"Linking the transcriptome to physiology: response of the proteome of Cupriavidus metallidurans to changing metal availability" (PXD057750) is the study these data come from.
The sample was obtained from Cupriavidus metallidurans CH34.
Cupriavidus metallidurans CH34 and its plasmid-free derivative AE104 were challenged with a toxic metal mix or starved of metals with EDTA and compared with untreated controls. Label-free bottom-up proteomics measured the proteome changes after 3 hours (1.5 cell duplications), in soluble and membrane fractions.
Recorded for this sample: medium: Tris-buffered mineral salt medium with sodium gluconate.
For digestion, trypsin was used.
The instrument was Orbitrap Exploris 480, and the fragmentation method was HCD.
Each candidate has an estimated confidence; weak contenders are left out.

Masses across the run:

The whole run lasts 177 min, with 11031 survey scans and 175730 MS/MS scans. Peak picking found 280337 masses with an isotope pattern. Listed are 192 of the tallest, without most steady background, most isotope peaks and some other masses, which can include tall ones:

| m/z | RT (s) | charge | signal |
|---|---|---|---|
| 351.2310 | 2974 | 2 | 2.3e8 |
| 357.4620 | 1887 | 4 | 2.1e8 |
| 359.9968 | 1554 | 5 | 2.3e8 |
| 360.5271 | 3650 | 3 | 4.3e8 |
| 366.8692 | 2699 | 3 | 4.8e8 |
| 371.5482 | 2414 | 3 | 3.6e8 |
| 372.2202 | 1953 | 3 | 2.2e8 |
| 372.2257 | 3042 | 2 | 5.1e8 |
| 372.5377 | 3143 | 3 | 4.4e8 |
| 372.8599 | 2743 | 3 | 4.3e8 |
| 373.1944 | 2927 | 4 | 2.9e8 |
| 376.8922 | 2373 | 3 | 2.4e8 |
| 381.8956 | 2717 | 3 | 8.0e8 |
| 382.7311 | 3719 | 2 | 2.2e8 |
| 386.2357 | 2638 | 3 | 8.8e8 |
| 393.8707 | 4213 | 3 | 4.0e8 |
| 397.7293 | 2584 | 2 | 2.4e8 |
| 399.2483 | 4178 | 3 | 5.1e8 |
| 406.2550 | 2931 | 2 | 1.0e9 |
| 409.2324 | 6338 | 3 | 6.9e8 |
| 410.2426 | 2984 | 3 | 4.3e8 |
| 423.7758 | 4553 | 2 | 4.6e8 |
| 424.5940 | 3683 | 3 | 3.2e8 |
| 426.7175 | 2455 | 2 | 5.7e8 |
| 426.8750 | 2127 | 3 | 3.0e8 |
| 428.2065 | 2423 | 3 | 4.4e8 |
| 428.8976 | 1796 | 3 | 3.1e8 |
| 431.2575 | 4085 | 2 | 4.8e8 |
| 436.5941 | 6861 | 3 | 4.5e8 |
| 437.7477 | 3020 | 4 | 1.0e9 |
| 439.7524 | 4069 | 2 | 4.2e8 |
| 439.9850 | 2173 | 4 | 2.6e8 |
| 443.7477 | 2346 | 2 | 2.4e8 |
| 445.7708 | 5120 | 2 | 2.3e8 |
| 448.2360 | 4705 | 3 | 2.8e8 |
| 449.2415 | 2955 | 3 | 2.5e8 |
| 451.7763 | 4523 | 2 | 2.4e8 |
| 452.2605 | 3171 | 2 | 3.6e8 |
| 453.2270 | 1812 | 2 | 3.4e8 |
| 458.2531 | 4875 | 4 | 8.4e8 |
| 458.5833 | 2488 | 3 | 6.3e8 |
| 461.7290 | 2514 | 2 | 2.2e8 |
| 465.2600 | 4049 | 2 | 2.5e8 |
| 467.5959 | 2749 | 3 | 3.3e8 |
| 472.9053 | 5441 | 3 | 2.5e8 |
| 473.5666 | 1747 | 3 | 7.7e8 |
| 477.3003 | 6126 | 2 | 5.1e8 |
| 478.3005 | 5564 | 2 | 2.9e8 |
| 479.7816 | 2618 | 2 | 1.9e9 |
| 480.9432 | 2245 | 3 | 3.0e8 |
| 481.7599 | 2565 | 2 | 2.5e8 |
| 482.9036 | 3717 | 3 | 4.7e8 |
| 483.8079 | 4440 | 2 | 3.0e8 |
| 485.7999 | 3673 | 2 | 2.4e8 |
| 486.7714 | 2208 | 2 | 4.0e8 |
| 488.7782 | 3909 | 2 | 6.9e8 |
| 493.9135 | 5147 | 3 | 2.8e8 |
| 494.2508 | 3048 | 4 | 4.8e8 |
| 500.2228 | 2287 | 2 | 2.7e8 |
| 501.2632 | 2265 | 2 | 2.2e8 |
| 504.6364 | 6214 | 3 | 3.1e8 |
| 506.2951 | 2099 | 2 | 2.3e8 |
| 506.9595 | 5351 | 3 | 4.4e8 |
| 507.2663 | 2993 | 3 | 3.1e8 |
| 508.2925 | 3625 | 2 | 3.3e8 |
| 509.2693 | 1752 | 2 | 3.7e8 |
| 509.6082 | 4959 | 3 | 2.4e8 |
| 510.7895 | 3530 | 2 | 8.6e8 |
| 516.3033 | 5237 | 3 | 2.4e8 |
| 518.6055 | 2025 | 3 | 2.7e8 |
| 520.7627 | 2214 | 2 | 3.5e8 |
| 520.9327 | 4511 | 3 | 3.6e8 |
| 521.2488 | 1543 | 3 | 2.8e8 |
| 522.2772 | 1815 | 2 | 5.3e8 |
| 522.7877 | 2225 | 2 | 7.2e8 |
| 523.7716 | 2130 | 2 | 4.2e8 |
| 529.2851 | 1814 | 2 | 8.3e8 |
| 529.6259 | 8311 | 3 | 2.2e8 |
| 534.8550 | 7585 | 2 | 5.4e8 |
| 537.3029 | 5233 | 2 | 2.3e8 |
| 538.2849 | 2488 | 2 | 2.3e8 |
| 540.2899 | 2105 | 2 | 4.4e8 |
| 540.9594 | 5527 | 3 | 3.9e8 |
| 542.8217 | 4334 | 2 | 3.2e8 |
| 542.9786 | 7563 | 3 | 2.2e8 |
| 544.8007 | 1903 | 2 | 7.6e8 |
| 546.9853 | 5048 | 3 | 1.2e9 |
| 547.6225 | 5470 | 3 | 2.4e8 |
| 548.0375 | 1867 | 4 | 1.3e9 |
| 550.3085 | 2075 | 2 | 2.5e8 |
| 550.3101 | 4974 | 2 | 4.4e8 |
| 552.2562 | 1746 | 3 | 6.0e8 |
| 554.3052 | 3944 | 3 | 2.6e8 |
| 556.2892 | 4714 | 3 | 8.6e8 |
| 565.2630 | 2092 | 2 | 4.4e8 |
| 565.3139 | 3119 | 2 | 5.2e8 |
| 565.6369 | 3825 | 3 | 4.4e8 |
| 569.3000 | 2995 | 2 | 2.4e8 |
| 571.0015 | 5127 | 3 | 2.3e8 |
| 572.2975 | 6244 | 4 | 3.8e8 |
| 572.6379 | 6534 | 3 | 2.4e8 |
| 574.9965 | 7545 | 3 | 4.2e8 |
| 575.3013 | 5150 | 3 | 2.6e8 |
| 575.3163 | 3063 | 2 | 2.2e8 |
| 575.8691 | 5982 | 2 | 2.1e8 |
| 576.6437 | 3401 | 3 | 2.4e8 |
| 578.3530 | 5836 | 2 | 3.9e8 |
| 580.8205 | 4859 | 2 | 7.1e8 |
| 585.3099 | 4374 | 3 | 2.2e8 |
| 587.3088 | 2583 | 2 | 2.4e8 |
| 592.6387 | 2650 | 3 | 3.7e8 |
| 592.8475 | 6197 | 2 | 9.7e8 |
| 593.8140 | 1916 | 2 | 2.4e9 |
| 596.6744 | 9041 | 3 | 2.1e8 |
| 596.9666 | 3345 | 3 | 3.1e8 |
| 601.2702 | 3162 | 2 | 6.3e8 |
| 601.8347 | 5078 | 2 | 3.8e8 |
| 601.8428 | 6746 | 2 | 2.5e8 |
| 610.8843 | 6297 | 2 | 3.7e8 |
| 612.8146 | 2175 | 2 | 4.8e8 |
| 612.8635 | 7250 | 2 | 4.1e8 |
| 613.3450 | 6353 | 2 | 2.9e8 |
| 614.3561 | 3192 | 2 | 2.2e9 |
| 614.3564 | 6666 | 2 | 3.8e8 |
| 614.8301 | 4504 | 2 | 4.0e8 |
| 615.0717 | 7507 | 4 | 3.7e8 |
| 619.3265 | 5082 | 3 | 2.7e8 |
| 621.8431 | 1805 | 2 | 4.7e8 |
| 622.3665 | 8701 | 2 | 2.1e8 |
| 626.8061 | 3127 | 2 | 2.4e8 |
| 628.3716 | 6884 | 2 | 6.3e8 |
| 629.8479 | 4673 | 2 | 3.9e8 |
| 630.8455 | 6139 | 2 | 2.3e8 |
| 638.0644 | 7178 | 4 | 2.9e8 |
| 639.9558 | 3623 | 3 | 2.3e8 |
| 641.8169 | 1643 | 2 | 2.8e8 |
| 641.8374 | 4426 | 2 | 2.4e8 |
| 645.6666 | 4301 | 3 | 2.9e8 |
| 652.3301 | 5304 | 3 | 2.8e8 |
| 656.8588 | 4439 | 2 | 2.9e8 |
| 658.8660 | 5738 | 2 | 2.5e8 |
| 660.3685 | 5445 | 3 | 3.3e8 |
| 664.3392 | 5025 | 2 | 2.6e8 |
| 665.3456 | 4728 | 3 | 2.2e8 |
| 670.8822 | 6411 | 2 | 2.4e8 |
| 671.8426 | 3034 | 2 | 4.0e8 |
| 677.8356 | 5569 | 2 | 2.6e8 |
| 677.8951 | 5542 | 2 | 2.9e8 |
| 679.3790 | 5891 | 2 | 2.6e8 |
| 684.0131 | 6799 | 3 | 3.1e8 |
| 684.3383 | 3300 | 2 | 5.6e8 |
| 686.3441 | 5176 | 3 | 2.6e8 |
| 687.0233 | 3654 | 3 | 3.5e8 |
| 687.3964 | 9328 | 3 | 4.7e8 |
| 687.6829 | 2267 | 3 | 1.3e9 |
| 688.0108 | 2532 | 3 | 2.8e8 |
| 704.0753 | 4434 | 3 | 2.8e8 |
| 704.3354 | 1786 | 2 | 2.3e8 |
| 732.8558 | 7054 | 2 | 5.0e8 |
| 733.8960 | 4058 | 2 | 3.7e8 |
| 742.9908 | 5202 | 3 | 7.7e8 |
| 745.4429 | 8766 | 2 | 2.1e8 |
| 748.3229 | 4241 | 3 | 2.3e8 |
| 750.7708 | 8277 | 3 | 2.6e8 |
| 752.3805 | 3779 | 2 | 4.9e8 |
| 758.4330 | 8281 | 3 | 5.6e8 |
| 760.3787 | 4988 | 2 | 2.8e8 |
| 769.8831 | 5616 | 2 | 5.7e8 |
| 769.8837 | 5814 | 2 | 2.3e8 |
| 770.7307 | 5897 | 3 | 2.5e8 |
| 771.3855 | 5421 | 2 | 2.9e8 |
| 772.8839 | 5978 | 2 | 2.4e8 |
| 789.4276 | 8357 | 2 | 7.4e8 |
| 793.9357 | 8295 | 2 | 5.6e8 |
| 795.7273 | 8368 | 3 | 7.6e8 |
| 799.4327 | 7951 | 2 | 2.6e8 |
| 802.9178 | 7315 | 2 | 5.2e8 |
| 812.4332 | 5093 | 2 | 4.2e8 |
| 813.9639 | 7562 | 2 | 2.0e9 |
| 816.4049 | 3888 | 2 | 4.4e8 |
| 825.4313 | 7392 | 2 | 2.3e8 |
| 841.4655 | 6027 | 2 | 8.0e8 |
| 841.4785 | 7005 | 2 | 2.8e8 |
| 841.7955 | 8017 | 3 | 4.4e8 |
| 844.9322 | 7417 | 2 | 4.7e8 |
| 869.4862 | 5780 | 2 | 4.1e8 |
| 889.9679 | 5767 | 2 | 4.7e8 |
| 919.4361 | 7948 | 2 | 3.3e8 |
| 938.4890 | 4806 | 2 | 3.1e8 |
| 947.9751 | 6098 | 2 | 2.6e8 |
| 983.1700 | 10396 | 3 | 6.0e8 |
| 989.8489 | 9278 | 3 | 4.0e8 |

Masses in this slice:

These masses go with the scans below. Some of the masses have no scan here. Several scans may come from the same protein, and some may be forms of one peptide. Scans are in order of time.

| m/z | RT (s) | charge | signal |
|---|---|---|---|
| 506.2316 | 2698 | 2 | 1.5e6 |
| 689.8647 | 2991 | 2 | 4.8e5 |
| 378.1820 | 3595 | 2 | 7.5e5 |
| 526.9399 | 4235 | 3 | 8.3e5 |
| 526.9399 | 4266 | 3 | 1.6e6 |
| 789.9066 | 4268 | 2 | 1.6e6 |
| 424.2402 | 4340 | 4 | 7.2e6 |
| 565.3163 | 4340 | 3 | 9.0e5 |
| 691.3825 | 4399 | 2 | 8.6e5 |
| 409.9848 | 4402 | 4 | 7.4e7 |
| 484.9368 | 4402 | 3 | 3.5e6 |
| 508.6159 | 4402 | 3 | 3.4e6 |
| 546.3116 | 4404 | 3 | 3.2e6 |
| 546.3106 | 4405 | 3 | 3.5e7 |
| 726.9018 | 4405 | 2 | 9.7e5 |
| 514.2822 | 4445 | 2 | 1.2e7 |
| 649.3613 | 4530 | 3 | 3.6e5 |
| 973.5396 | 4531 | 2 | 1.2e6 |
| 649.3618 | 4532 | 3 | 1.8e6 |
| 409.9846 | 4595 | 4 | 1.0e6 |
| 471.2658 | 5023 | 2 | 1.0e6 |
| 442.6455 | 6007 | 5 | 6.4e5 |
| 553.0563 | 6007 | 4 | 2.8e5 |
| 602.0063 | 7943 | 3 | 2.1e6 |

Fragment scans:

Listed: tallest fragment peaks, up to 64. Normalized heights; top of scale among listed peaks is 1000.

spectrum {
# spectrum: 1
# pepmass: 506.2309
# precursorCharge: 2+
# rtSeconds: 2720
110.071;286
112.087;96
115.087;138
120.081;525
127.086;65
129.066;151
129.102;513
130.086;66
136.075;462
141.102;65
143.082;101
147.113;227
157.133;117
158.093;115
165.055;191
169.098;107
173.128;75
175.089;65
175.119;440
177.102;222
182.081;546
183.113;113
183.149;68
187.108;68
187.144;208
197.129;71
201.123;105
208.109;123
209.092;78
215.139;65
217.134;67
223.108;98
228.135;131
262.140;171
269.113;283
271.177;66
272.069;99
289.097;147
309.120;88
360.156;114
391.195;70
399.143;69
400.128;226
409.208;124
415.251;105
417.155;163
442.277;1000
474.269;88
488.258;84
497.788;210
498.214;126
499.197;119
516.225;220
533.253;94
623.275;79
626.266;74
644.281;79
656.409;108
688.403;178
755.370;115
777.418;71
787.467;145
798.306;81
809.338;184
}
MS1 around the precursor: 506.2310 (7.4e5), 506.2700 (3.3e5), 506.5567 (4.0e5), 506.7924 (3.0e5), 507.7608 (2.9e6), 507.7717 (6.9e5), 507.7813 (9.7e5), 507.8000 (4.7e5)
Proposed peptide: QC[Carbamidomethyl]QVQVSY, 99%
Protein: S-adenosylmethionine synthase (metK, Q1LS34)
Fragment ions: 182.081 y(1) | 269.113 y(2) | 289.097 b(2) | 417.155 b(3) | 516.225 b(4) | 644.281 b(5) | 272.069 b(2)-17 | 399.143 b(3)-18 | 400.128 b(3)-17 | 498.214 b(4)-18 | 499.197 b(4)-17 | 626.266 b(5)-18 | 136.075 Imm-Y

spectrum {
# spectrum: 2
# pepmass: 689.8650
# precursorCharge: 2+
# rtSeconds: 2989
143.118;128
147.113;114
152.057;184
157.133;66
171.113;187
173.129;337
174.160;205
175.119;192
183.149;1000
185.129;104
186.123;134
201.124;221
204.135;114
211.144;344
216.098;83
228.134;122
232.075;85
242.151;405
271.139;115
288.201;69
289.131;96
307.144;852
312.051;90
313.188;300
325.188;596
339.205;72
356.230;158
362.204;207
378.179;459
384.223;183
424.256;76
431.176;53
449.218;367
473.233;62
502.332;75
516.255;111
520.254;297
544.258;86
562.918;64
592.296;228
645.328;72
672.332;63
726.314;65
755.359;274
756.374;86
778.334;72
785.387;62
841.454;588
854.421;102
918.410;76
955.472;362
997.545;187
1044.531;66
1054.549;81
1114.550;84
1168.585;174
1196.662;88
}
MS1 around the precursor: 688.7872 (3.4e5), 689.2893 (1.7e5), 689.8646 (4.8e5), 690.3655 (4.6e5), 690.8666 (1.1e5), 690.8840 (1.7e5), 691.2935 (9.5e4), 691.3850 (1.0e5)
Proposed peptide: PINVTVYTEGTGK, 99%
Protein: S-adenosylmethionine synthase (metK, Q1LS34)
Fragment ions: 147.113 y(1) | 204.135 y(2) | 362.204 y(4) | 592.296 y(6) | 755.359 y(7) | 378.179 y(7)^2 | 854.421 y(8) | 955.472 y(9) | 1054.549 y(10) | 1168.585 y(11) | 211.144 b(2) | 325.188 b(3) | 424.256 b(4) | 186.123 y(2)-18 | 473.233 y(5)-18 | 183.149 a(2) | 216.098 internal GTG

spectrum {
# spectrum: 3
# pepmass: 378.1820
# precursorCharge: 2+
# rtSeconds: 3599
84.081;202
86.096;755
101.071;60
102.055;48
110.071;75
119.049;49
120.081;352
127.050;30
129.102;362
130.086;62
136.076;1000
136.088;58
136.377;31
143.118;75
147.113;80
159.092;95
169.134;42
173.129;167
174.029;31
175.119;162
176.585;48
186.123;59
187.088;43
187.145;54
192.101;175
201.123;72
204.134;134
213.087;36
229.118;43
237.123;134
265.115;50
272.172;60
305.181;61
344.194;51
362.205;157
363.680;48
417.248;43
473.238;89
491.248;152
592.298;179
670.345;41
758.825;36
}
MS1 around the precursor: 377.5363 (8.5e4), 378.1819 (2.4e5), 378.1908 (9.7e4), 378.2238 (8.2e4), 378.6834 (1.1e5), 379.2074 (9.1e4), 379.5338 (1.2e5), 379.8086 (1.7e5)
Against scan 2, the neutral mass is about 623.37 Da lighter. The peaks in common include scan 2's y(1), y(2), y(4) and y(6).
Proposed peptide: YTEGTGK, 99%
Protein: S-adenosylmethionine synthase (metK, Q1LS34)
Fragment ions: 147.113 y(1) | 204.134 y(2) | 305.181 y(3) | 362.205 y(4) | 491.248 y(5) | 592.298 y(6) | 265.115 b(2) | 129.102 y(1)-18 | 130.086 y(1)-17 | 186.123 y(2)-18 | 344.194 y(4)-18 | 473.238 y(5)-18 | 237.123 a(2) | 84.081 Imm-K-17 | 102.055 Imm-E | 136.076 Imm-Y

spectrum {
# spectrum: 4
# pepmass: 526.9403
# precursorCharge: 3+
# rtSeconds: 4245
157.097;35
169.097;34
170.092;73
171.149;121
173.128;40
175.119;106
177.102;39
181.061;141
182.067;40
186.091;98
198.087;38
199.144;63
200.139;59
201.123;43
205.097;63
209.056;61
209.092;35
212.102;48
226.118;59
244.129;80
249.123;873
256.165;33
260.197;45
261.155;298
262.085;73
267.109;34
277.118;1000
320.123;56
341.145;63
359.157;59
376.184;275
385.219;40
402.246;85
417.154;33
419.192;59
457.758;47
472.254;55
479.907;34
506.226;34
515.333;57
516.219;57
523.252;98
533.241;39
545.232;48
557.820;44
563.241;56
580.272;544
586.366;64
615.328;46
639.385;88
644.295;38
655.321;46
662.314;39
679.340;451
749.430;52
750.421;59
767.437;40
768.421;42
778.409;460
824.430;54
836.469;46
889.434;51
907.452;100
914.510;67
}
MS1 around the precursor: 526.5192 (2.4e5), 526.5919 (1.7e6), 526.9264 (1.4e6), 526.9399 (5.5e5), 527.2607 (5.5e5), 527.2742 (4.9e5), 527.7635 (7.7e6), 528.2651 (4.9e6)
Compared with scan 1, this peptide measures about 567.35 Da heavier. The peaks in common include scan 1's b(3) and b(4). Shifted by that mass: that scan's y(1) to 749.430 (y(7) here), y(2) to 836.469 (y(8) here).
Proposed peptide: QC[Carbamidomethyl]QVQVSYAIGVAR, 90%
Protein: S-adenosylmethionine synthase (metK, Q1LS34)
Fragment ions: 175.119 y(1) | 402.246 y(4) | 515.333 y(5) | 586.366 y(6) | 749.430 y(7) | 836.469 y(8) | 417.154 b(3) | 516.219 b(4) | 385.219 y(4)-17

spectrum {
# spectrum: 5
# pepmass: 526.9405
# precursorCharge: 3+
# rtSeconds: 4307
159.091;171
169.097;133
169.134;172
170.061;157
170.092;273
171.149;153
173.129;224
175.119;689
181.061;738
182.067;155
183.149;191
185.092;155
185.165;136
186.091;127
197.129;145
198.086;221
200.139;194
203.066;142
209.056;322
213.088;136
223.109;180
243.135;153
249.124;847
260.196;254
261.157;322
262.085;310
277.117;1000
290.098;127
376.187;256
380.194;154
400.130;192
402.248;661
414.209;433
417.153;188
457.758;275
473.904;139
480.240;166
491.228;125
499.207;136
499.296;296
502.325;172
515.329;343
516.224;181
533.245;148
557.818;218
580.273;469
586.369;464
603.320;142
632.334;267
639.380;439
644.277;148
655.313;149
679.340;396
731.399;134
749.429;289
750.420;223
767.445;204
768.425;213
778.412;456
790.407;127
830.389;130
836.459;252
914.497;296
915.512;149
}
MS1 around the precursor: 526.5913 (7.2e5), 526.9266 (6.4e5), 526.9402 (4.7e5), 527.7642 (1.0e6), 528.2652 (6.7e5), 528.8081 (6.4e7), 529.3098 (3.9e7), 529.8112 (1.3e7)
The same precursor as scan 4. The peaks in common include that scan's b(3), b(4), y(1), y(4), y(5), y(6), y(7) and y(8).
Proposed peptide: QC[Carbamidomethyl]QVQVSYAIGVAR, 99%
Protein: S-adenosylmethionine synthase (metK, Q1LS34)
Fragment ions: 175.119 y(1) | 402.248 y(4) | 515.329 y(5) | 586.369 y(6) | 749.429 y(7) | 836.459 y(8) | 417.153 b(3) | 516.224 b(4) | 644.277 b(5) | 830.389 b(7) | 400.130 b(3)-17 | 499.207 b(4)-17

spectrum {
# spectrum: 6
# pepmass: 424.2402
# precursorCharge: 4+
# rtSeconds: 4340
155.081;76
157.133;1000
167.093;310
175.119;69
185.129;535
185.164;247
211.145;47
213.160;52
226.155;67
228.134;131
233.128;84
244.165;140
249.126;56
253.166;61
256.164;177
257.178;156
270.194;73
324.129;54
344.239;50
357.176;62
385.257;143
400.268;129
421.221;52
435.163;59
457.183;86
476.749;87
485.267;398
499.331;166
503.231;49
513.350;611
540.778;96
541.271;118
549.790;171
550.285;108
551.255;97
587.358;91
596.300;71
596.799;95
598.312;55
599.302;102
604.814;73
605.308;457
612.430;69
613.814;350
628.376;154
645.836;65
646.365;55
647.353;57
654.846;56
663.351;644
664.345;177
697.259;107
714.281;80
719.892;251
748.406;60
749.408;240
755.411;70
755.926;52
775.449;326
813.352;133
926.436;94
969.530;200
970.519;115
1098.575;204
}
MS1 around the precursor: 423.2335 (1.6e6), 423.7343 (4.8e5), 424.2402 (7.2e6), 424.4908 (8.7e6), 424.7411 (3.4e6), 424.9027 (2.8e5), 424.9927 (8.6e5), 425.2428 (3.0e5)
Proposed peptide: IAALVQEH[Carbamidomethyl]FDLRPK, 90%
Protein: S-adenosylmethionine synthase (metK, Q1LS34)
Fragment ions: 244.165 y(2) | 400.268 y(3) | 513.350 y(4) | 257.178 y(4)^2 | 628.376 y(5) | 775.449 y(6) | 969.530 y(7) | 485.267 y(7)^2 | 1098.575 y(8) | 549.790 y(8)^2 | 613.814 y(9)^2 | 663.351 y(10)^2 | 719.892 y(11)^2 | 755.411 y(12)^2 | 185.129 b(2) | 256.164 b(3) | 226.155 y(2)-18 | 476.749 y(7)-17^2 | 540.778 y(8)-18^2 | 541.271 y(8)-17^2 | 604.814 y(9)-18^2 | 605.308 y(9)-17^2 | 654.846 y(10)-17^2 | 157.133 a(2) | 185.164 internal LV-28 | 213.160 internal LV | 228.134 internal VQ | 270.194 internal LR | 324.129 internal EH[Carbamidomethyl] | 357.176 internal VQE | 457.183 internal H[Carbamidomethyl]FD | 551.255 internal VQEH[Carbamidomethyl]

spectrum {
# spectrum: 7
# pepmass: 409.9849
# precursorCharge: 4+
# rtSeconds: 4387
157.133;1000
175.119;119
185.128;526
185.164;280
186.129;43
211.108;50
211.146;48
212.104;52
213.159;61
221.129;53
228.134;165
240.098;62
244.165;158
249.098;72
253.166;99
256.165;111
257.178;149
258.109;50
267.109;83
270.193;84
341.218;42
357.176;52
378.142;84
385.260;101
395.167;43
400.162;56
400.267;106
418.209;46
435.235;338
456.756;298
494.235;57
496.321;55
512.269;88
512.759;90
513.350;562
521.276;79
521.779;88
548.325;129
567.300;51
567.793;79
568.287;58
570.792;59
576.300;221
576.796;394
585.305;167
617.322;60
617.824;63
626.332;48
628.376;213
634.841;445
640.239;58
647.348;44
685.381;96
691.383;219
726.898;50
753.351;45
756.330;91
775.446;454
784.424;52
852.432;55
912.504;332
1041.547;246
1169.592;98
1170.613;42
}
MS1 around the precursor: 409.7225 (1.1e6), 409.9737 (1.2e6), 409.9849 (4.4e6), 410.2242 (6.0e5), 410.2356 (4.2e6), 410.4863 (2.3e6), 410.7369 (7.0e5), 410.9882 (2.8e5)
Against scan 6, the neutral mass is about 57.02 Da lighter. The peaks in common include scan 6's b(2), b(3), y(2), y(3), y(4), y(4)^2, y(5) and y(6). Moved by the same mass, divided by the ion's charge: scan 6's y(7) to 912.504, y(7)^2 to 456.756, y(8) to 1041.547, y(8)^2 to 521.276, y(9)^2 to 585.305.
Proposed peptide: IAALVQEHFDLRPK, 99%
Protein: S-adenosylmethionine synthase (metK, Q1LS34)
Fragment ions: 244.165 y(2) | 400.267 y(3) | 513.350 y(4) | 257.178 y(4)^2 | 628.376 y(5) | 775.446 y(6) | 912.504 y(7) | 456.756 y(7)^2 | 1041.547 y(8) | 521.276 y(8)^2 | 585.305 y(9)^2 | 634.841 y(10)^2 | 691.383 y(11)^2 | 726.898 y(12)^2 | 185.128 b(2) | 256.165 b(3) | 496.321 y(4)-17 | 512.269 y(8)-18^2 | 512.759 y(8)-17^2 | 576.300 y(9)-18^2 | 576.796 y(9)-17^2 | 626.332 y(10)-17^2 | 157.133 a(2) | 185.164 internal LV-28 | 213.159 internal LV | 228.134 internal VQ | 240.098 internal QE-18 | 249.098 internal EH-18 | 258.109 internal QE | 267.109 internal EH | 270.193 internal LR | 341.218 internal LVQ | 357.176 internal VQE | 395.167 internal QEH | 400.162 internal HFD | 494.235 internal VQEH | 521.779 y(8)^2 M+1

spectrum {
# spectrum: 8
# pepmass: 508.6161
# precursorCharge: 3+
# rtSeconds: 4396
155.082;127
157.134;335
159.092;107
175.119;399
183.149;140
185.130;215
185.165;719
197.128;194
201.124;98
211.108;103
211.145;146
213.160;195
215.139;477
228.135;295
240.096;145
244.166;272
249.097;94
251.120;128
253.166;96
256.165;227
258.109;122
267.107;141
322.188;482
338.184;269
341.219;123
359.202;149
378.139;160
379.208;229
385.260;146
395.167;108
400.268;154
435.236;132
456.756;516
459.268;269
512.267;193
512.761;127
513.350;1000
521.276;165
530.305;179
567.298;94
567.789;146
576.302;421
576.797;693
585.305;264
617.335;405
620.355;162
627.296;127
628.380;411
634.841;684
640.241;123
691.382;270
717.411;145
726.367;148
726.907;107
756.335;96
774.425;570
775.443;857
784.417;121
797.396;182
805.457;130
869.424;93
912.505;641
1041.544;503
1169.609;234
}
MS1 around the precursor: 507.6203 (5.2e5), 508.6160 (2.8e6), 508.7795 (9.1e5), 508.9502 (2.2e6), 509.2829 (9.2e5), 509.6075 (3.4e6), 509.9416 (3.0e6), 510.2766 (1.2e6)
Compared with scan 7, this peptide measures about 113.08 Da lighter. The two peak together, so the shorter may have broken off the longer in the ion source. Recurring here: scan 7's y(7), y(7)^2, y(8), y(8)^2, y(9)^2, y(10)^2, y(11)^2 and y(12)^2.
Proposed peptide: AALVQEHFDLRPK, 99%
Protein: S-adenosylmethionine synthase (metK, Q1LS34)
Fragment ions: 244.166 y(2) | 400.268 y(3) | 513.350 y(4) | 628.380 y(5) | 775.443 y(6) | 912.505 y(7) | 456.756 y(7)^2 | 1041.544 y(8) | 521.276 y(8)^2 | 1169.609 y(9) | 585.305 y(9)^2 | 634.841 y(10)^2 | 691.382 y(11)^2 | 726.907 y(12)^2 | 256.165 b(3) | 512.267 y(8)-18^2 | 512.761 y(8)-17^2 | 576.302 y(9)-18^2 | 576.797 y(9)-17^2 | 157.134 internal AL-28 | 185.130 internal AL | 185.165 internal LV-28 | 213.160 internal LV | 228.135 internal VQ | 240.096 internal QE-18 | 249.097 internal EH-18 | 258.109 internal QE | 267.107 internal EH | 341.219 internal LVQ | 395.167 internal QEH

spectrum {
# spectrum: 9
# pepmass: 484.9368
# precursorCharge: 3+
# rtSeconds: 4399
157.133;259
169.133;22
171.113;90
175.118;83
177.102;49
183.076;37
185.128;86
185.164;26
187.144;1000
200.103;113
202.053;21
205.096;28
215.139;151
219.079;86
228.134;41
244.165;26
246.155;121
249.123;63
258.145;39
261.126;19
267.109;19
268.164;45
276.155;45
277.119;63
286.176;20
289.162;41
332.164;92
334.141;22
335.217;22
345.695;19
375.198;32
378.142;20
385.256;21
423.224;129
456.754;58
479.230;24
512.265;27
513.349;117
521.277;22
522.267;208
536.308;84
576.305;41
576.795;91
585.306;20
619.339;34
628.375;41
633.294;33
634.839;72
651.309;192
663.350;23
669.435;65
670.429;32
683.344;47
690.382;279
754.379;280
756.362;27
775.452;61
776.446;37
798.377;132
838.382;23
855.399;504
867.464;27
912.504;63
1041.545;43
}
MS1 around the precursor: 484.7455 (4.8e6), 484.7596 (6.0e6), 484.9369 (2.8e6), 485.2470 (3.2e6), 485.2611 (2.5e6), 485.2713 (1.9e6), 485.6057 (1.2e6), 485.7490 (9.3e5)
Relative to scan 8, the neutral mass is about 71.04 Da lighter. The two peak together, so the shorter may have broken off the longer in the ion source. Recurring here: scan 8's y(4), y(5), y(7), y(7)^2, y(8), y(8)^2, y(9)^2 and y(10)^2. Moved by the same mass: scan 8's b(3) to 185.128 (b(2) here).
Proposed peptide: ALVQEHFDLRPK, 98%
Protein: S-adenosylmethionine synthase (metK, Q1LS34)
Fragment ions: 244.165 y(2) | 513.349 y(4) | 628.375 y(5) | 912.504 y(7) | 456.754 y(7)^2 | 1041.545 y(8) | 521.277 y(8)^2 | 585.306 y(9)^2 | 634.839 y(10)^2 | 185.128 b(2) | 576.305 y(9)-18^2 | 576.795 y(9)-17^2 | 157.133 a(2)

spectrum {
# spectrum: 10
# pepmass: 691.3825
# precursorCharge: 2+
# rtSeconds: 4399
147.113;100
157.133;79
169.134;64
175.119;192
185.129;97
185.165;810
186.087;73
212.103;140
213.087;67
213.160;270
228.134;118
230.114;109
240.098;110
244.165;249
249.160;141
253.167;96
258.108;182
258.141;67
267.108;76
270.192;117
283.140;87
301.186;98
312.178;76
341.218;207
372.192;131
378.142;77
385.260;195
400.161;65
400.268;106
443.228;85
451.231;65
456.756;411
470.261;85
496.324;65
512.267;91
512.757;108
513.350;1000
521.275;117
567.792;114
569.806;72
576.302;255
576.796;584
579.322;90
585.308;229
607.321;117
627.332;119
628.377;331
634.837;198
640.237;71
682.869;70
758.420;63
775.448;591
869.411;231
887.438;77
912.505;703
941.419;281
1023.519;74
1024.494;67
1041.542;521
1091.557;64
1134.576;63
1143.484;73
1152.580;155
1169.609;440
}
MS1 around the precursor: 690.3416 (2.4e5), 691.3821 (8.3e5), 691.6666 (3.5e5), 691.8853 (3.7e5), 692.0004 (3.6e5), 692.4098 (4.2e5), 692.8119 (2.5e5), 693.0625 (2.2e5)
Against scan 9, this peptide measures about 71.04 Da lighter. Recurring here: that scan's y(4), y(5), y(7), y(7)^2, y(8), y(8)^2, y(9)^2 and y(10)^2.
Proposed peptide: LVQEHFDLRPK, 99%
Protein: S-adenosylmethionine synthase (metK, Q1LS34)
Fragment ions: 147.113 y(1) | 244.165 y(2) | 400.268 y(3) | 513.350 y(4) | 628.377 y(5) | 775.448 y(6) | 912.505 y(7) | 456.756 y(7)^2 | 1041.542 y(8) | 521.275 y(8)^2 | 1169.609 y(9) | 585.308 y(9)^2 | 634.837 y(10)^2 | 213.160 b(2) | 341.218 b(3) | 470.261 b(4) | 607.321 b(5) | 869.411 b(7) | 569.806 b(9)^2 | 496.324 y(4)-17 | 758.420 y(6)-17 | 512.267 y(8)-18^2 | 512.757 y(8)-17^2 | 1152.580 y(9)-17 | 576.302 y(9)-18^2 | 576.796 y(9)-17^2 | 185.165 a(2) | 579.322 a(5) | 682.869 prec-17^2 | 228.134 internal VQ | 230.114 internal QE-28 | 240.098 internal QE-18 | 258.108 internal QE | 267.108 internal EH | 270.192 internal LR | 400.161 internal HFD

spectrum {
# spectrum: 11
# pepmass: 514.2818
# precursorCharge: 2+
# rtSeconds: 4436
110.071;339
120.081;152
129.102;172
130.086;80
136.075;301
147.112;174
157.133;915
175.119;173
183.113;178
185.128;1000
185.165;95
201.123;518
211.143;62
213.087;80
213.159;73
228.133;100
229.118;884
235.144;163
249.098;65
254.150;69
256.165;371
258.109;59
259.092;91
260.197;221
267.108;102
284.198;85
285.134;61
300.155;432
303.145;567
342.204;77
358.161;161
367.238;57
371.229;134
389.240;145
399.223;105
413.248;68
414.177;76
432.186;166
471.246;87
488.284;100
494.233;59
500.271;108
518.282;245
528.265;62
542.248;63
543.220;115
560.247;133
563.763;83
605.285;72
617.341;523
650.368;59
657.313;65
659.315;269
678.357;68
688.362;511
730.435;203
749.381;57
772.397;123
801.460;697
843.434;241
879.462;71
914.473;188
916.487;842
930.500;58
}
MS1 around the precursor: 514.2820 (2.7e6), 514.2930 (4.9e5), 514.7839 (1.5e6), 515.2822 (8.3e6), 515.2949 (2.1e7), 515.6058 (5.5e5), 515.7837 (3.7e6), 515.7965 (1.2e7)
Relative to scan 7, the neutral mass is about 609.36 Da lighter. Recurring here: scan 7's b(2) and b(3). Shifted by that mass: that scan's y(7) to 303.145 (y(2) here), y(8) to 432.186 (y(3) here).
Proposed peptide: IAALVQEHF, 99%
Protein: S-adenosylmethionine synthase (metK, Q1LS34)
Fragment ions: 303.145 y(2) | 432.186 y(3) | 560.247 y(4) | 659.315 y(5) | 772.397 y(6) | 843.434 y(7) | 914.473 y(8) | 185.128 b(2) | 256.165 b(3) | 285.134 y(2)-18 | 414.177 y(3)-18 | 543.220 y(4)-17 | 157.133 a(2) | 284.198 internal ALV | 494.233 internal VQEH | 110.071 Imm-H | 120.081 Imm-F

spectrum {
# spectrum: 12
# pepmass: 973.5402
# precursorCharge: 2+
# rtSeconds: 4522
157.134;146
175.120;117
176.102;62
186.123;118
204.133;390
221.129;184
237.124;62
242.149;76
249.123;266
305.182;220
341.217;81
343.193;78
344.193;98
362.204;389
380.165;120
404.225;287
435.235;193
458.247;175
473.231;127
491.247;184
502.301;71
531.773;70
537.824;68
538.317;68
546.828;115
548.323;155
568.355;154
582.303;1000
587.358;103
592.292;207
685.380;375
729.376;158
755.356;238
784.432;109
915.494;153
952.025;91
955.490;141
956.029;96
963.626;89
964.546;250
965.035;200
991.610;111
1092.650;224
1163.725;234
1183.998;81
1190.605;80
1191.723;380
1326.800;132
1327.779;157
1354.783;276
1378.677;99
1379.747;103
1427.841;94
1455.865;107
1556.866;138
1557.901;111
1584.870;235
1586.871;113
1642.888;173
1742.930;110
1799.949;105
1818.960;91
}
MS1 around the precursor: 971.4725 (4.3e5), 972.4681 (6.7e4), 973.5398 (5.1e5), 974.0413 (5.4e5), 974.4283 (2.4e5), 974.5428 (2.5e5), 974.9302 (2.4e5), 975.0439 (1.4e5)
Relative to scan 2, the neutral mass is about 567.35 Da heavier. The peaks in common include that scan's y(2), y(4), y(6) and y(7). Moved by the same mass: that scan's b(4) to 991.610 (b(10) here).
Proposed peptide: AIGVARPINVTVYTEGTGK, 99%
Protein: S-adenosylmethionine synthase (metK, Q1LS34)
Fragment ions: 204.133 y(2) | 305.182 y(3) | 362.204 y(4) | 491.247 y(5) | 592.292 y(6) | 755.356 y(7) | 242.149 b(3) | 341.217 b(4) | 568.355 b(6) | 991.610 b(10) | 1092.650 b(11) | 546.828 b(11)^2 | 1191.723 b(12) | 1354.783 b(13) | 1584.870 b(15) | 1742.930 b(17) | 1799.949 b(18) | 186.123 y(2)-18 | 344.193 y(4)-18 | 473.231 y(5)-18 | 537.824 b(11)-18^2 | 538.317 b(11)-17^2 | 587.358 b(12)-18^2 | 784.432 b(15)-17^2 | 157.134 a(2) | 1163.725 a(12) | 1556.866 a(15) | 965.035 prec-17^2

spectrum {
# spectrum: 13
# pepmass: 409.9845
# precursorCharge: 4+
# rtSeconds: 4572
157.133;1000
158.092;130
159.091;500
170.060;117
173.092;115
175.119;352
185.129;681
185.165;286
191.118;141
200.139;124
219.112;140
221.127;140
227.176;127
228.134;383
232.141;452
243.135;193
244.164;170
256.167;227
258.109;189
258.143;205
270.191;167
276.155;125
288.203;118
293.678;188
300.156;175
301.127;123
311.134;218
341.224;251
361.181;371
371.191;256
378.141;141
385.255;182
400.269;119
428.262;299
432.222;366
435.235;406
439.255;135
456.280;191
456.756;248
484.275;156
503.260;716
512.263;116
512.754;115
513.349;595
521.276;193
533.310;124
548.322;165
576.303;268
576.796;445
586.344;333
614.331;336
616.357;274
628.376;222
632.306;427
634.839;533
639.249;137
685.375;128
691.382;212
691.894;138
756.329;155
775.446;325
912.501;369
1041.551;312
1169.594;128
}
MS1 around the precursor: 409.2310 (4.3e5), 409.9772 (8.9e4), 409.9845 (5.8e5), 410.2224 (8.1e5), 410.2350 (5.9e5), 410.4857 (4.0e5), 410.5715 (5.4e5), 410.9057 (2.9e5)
The same precursor as scan 7, but 3 min later. Shared peaks include scan 7's y(5), y(6), y(7), y(7)^2, y(8), y(8)^2, y(10)^2 and y(11)^2.
Proposed peptide: IAALVQEHFDLRPK, 99%
Protein: S-adenosylmethionine synthase (metK, Q1LS34)
Fragment ions: 244.164 y(2) | 400.269 y(3) | 513.349 y(4) | 628.376 y(5) | 775.446 y(6) | 912.501 y(7) | 456.756 y(7)^2 | 1041.551 y(8) | 521.276 y(8)^2 | 1169.594 y(9) | 634.839 y(10)^2 | 691.382 y(11)^2 | 185.129 b(2) | 256.167 b(3) | 512.263 y(8)-18^2 | 576.303 y(9)-18^2 | 576.796 y(9)-17^2 | 157.133 a(2)

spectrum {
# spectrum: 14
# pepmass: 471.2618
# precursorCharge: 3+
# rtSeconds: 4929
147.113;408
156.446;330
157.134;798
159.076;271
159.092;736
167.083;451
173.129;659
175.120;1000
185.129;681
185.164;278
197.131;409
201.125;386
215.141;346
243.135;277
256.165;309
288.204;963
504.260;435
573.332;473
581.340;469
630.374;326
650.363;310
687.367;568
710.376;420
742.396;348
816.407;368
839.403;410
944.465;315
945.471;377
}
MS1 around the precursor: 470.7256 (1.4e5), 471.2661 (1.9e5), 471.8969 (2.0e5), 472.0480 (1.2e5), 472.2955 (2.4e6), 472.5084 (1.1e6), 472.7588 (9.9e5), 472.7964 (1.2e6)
Relative to scan 13, the neutral mass is about 225.15 Da lighter. The peaks in common include scan 13's b(2) and b(3). Moved by the same mass: scan 13's y(3) to 175.120 (y(1) here), y(4) to 288.204 (y(2) here), y(7) to 687.367 (y(5) here), y(8) to 816.407 (y(6) here), y(9) to 944.465 (y(7) here).
Proposed peptide: IAALVQEHFDLR, 99%
Protein: S-adenosylmethionine synthase (metK, Q1LS34)
Fragment ions: 175.120 y(1) | 288.204 y(2) | 687.367 y(5) | 816.407 y(6) | 944.465 y(7) | 185.129 b(2) | 256.165 b(3) | 157.134 a(2) | 945.471 y(7) M+1

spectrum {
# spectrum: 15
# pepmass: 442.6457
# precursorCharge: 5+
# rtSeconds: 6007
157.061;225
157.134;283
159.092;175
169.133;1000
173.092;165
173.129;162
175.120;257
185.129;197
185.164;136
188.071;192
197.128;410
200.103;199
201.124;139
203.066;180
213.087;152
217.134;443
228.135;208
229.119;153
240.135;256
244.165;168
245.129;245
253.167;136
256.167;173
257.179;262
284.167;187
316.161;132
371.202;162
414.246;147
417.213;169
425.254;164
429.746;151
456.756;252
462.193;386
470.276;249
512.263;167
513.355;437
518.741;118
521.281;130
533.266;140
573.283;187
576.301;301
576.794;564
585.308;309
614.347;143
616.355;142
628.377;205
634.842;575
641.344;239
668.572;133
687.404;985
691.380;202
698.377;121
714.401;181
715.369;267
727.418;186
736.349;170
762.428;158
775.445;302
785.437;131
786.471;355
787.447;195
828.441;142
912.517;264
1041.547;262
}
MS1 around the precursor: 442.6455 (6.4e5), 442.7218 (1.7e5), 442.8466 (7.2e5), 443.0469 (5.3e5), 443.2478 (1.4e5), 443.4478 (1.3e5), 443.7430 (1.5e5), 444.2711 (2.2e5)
Compared with scan 6, this peptide measures about 515.26 Da heavier. Shared peaks include scan 6's y(2), y(4), y(4)^2, y(5) and y(6).
Proposed peptide: ISDEKIAALVQEHFDLRPK, 99%
Protein: S-adenosylmethionine synthase (metK, Q1LS34)
Fragment ions: 244.165 y(2) | 513.355 y(4) | 257.179 y(4)^2 | 628.377 y(5) | 775.445 y(6) | 912.517 y(7) | 456.756 y(7)^2 | 1041.547 y(8) | 521.281 y(8)^2 | 585.308 y(9)^2 | 634.842 y(10)^2 | 691.380 y(11)^2 | 762.428 y(13)^2 | 201.124 b(2) | 573.283 b(5) | 828.441 b(8) | 512.263 y(8)-18^2 | 576.301 y(9)-18^2 | 576.794 y(9)-17^2 | 173.129 a(2) | 256.167 internal IAA

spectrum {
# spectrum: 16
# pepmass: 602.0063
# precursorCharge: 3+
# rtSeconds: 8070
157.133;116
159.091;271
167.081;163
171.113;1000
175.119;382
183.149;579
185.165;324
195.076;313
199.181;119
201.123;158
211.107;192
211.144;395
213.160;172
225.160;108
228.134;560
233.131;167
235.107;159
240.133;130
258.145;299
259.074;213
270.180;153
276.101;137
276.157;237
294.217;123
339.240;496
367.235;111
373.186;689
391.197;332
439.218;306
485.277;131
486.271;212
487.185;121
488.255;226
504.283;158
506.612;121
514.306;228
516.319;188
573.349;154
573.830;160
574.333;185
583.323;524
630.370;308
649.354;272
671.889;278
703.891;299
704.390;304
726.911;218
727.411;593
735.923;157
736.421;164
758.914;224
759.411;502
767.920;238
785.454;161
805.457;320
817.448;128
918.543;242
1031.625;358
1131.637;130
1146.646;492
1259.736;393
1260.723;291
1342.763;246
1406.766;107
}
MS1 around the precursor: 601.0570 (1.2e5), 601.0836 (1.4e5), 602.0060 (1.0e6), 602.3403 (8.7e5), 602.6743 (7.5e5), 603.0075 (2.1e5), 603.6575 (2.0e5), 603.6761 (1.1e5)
Proposed peptide: GIVQM[Oxidation]LDLLRPIYEK, 99%
Protein: S-adenosylmethionine synthase (metK, Q1LS34)
Fragment ions: 276.157 y(2) | 439.218 y(3) | 649.354 y(5) | 805.457 y(6) | 918.543 y(7) | 1031.625 y(8) | 516.319 y(8)^2 | 1146.646 y(9) | 573.830 y(9)^2 | 1259.736 y(10) | 630.370 y(10)^2 | 1406.766 y(11) | 703.891 y(11)^2 | 767.920 y(12)^2 | 817.448 y(13)^2 | 171.113 b(2) | 270.180 b(3) | 258.145 y(2)-18 | 211.107 y(3)-18^2 | 671.889 y(11)-64^2 | 735.923 y(12)-64^2 | 758.914 y(12)-18^2 | 759.411 y(12)-17^2 | 785.454 y(13)-64^2 | 488.255 internal IVQM[Oxidation] | 574.333 y(9)^2 M+1 | 704.390 y(11)^2 M+1 | 736.421 y(12)-64^2 M+1

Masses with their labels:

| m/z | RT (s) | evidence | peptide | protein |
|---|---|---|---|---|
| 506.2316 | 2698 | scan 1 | QC[Carbamidomethyl]QVQVSY | metK |
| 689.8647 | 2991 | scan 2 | PINVTVYTEGTGK | metK |
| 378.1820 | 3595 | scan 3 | YTEGTGK | metK |
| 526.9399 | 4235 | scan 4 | QC[Carbamidomethyl]QVQVSYAIGVAR | metK |
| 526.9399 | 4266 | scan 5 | QC[Carbamidomethyl]QVQVSYAIGVAR | metK |
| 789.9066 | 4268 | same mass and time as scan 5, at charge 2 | QC[Carbamidomethyl]QVQVSYAIGVAR | metK |
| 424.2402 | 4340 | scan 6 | IAALVQEH[Carbamidomethyl]FDLRPK | metK |
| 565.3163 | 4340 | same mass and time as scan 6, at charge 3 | IAALVQEH[Carbamidomethyl]FDLRPK | metK |
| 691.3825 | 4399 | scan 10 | LVQEHFDLRPK | metK |
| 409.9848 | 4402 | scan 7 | IAALVQEHFDLRPK | metK |
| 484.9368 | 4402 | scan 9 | ALVQEHFDLRPK | metK |
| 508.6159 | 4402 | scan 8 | AALVQEHFDLRPK | metK |
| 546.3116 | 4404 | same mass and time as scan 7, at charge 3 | IAALVQEHFDLRPK | metK |
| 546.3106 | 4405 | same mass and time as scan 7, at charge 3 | IAALVQEHFDLRPK | metK |
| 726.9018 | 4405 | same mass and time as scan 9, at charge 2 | ALVQEHFDLRPK | metK |
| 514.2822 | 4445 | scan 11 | IAALVQEHF | metK |
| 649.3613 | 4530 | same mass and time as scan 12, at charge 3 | AIGVARPINVTVYTEGTGK | metK |
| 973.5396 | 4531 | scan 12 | AIGVARPINVTVYTEGTGK | metK |
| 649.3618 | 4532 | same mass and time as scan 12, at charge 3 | AIGVARPINVTVYTEGTGK | metK |
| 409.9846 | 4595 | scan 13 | IAALVQEHFDLRPK | metK |
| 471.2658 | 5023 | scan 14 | IAALVQEHFDLR | metK |
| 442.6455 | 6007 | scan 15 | ISDEKIAALVQEHFDLRPK | metK |
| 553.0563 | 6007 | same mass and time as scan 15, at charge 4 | ISDEKIAALVQEHFDLRPK | metK |
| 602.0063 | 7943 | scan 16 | GIVQM[Oxidation]LDLLRPIYEK | metK |

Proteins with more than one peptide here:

- Scans 1, 2, 3, 4, 5, 6, 7, 8, 9, 10, 11, 12, 13, 14, 15 and 16: 13 peptides of S-adenosylmethionine synthase (metK, Q1LS34). These scans cover residues 296-356 of its 387 residues.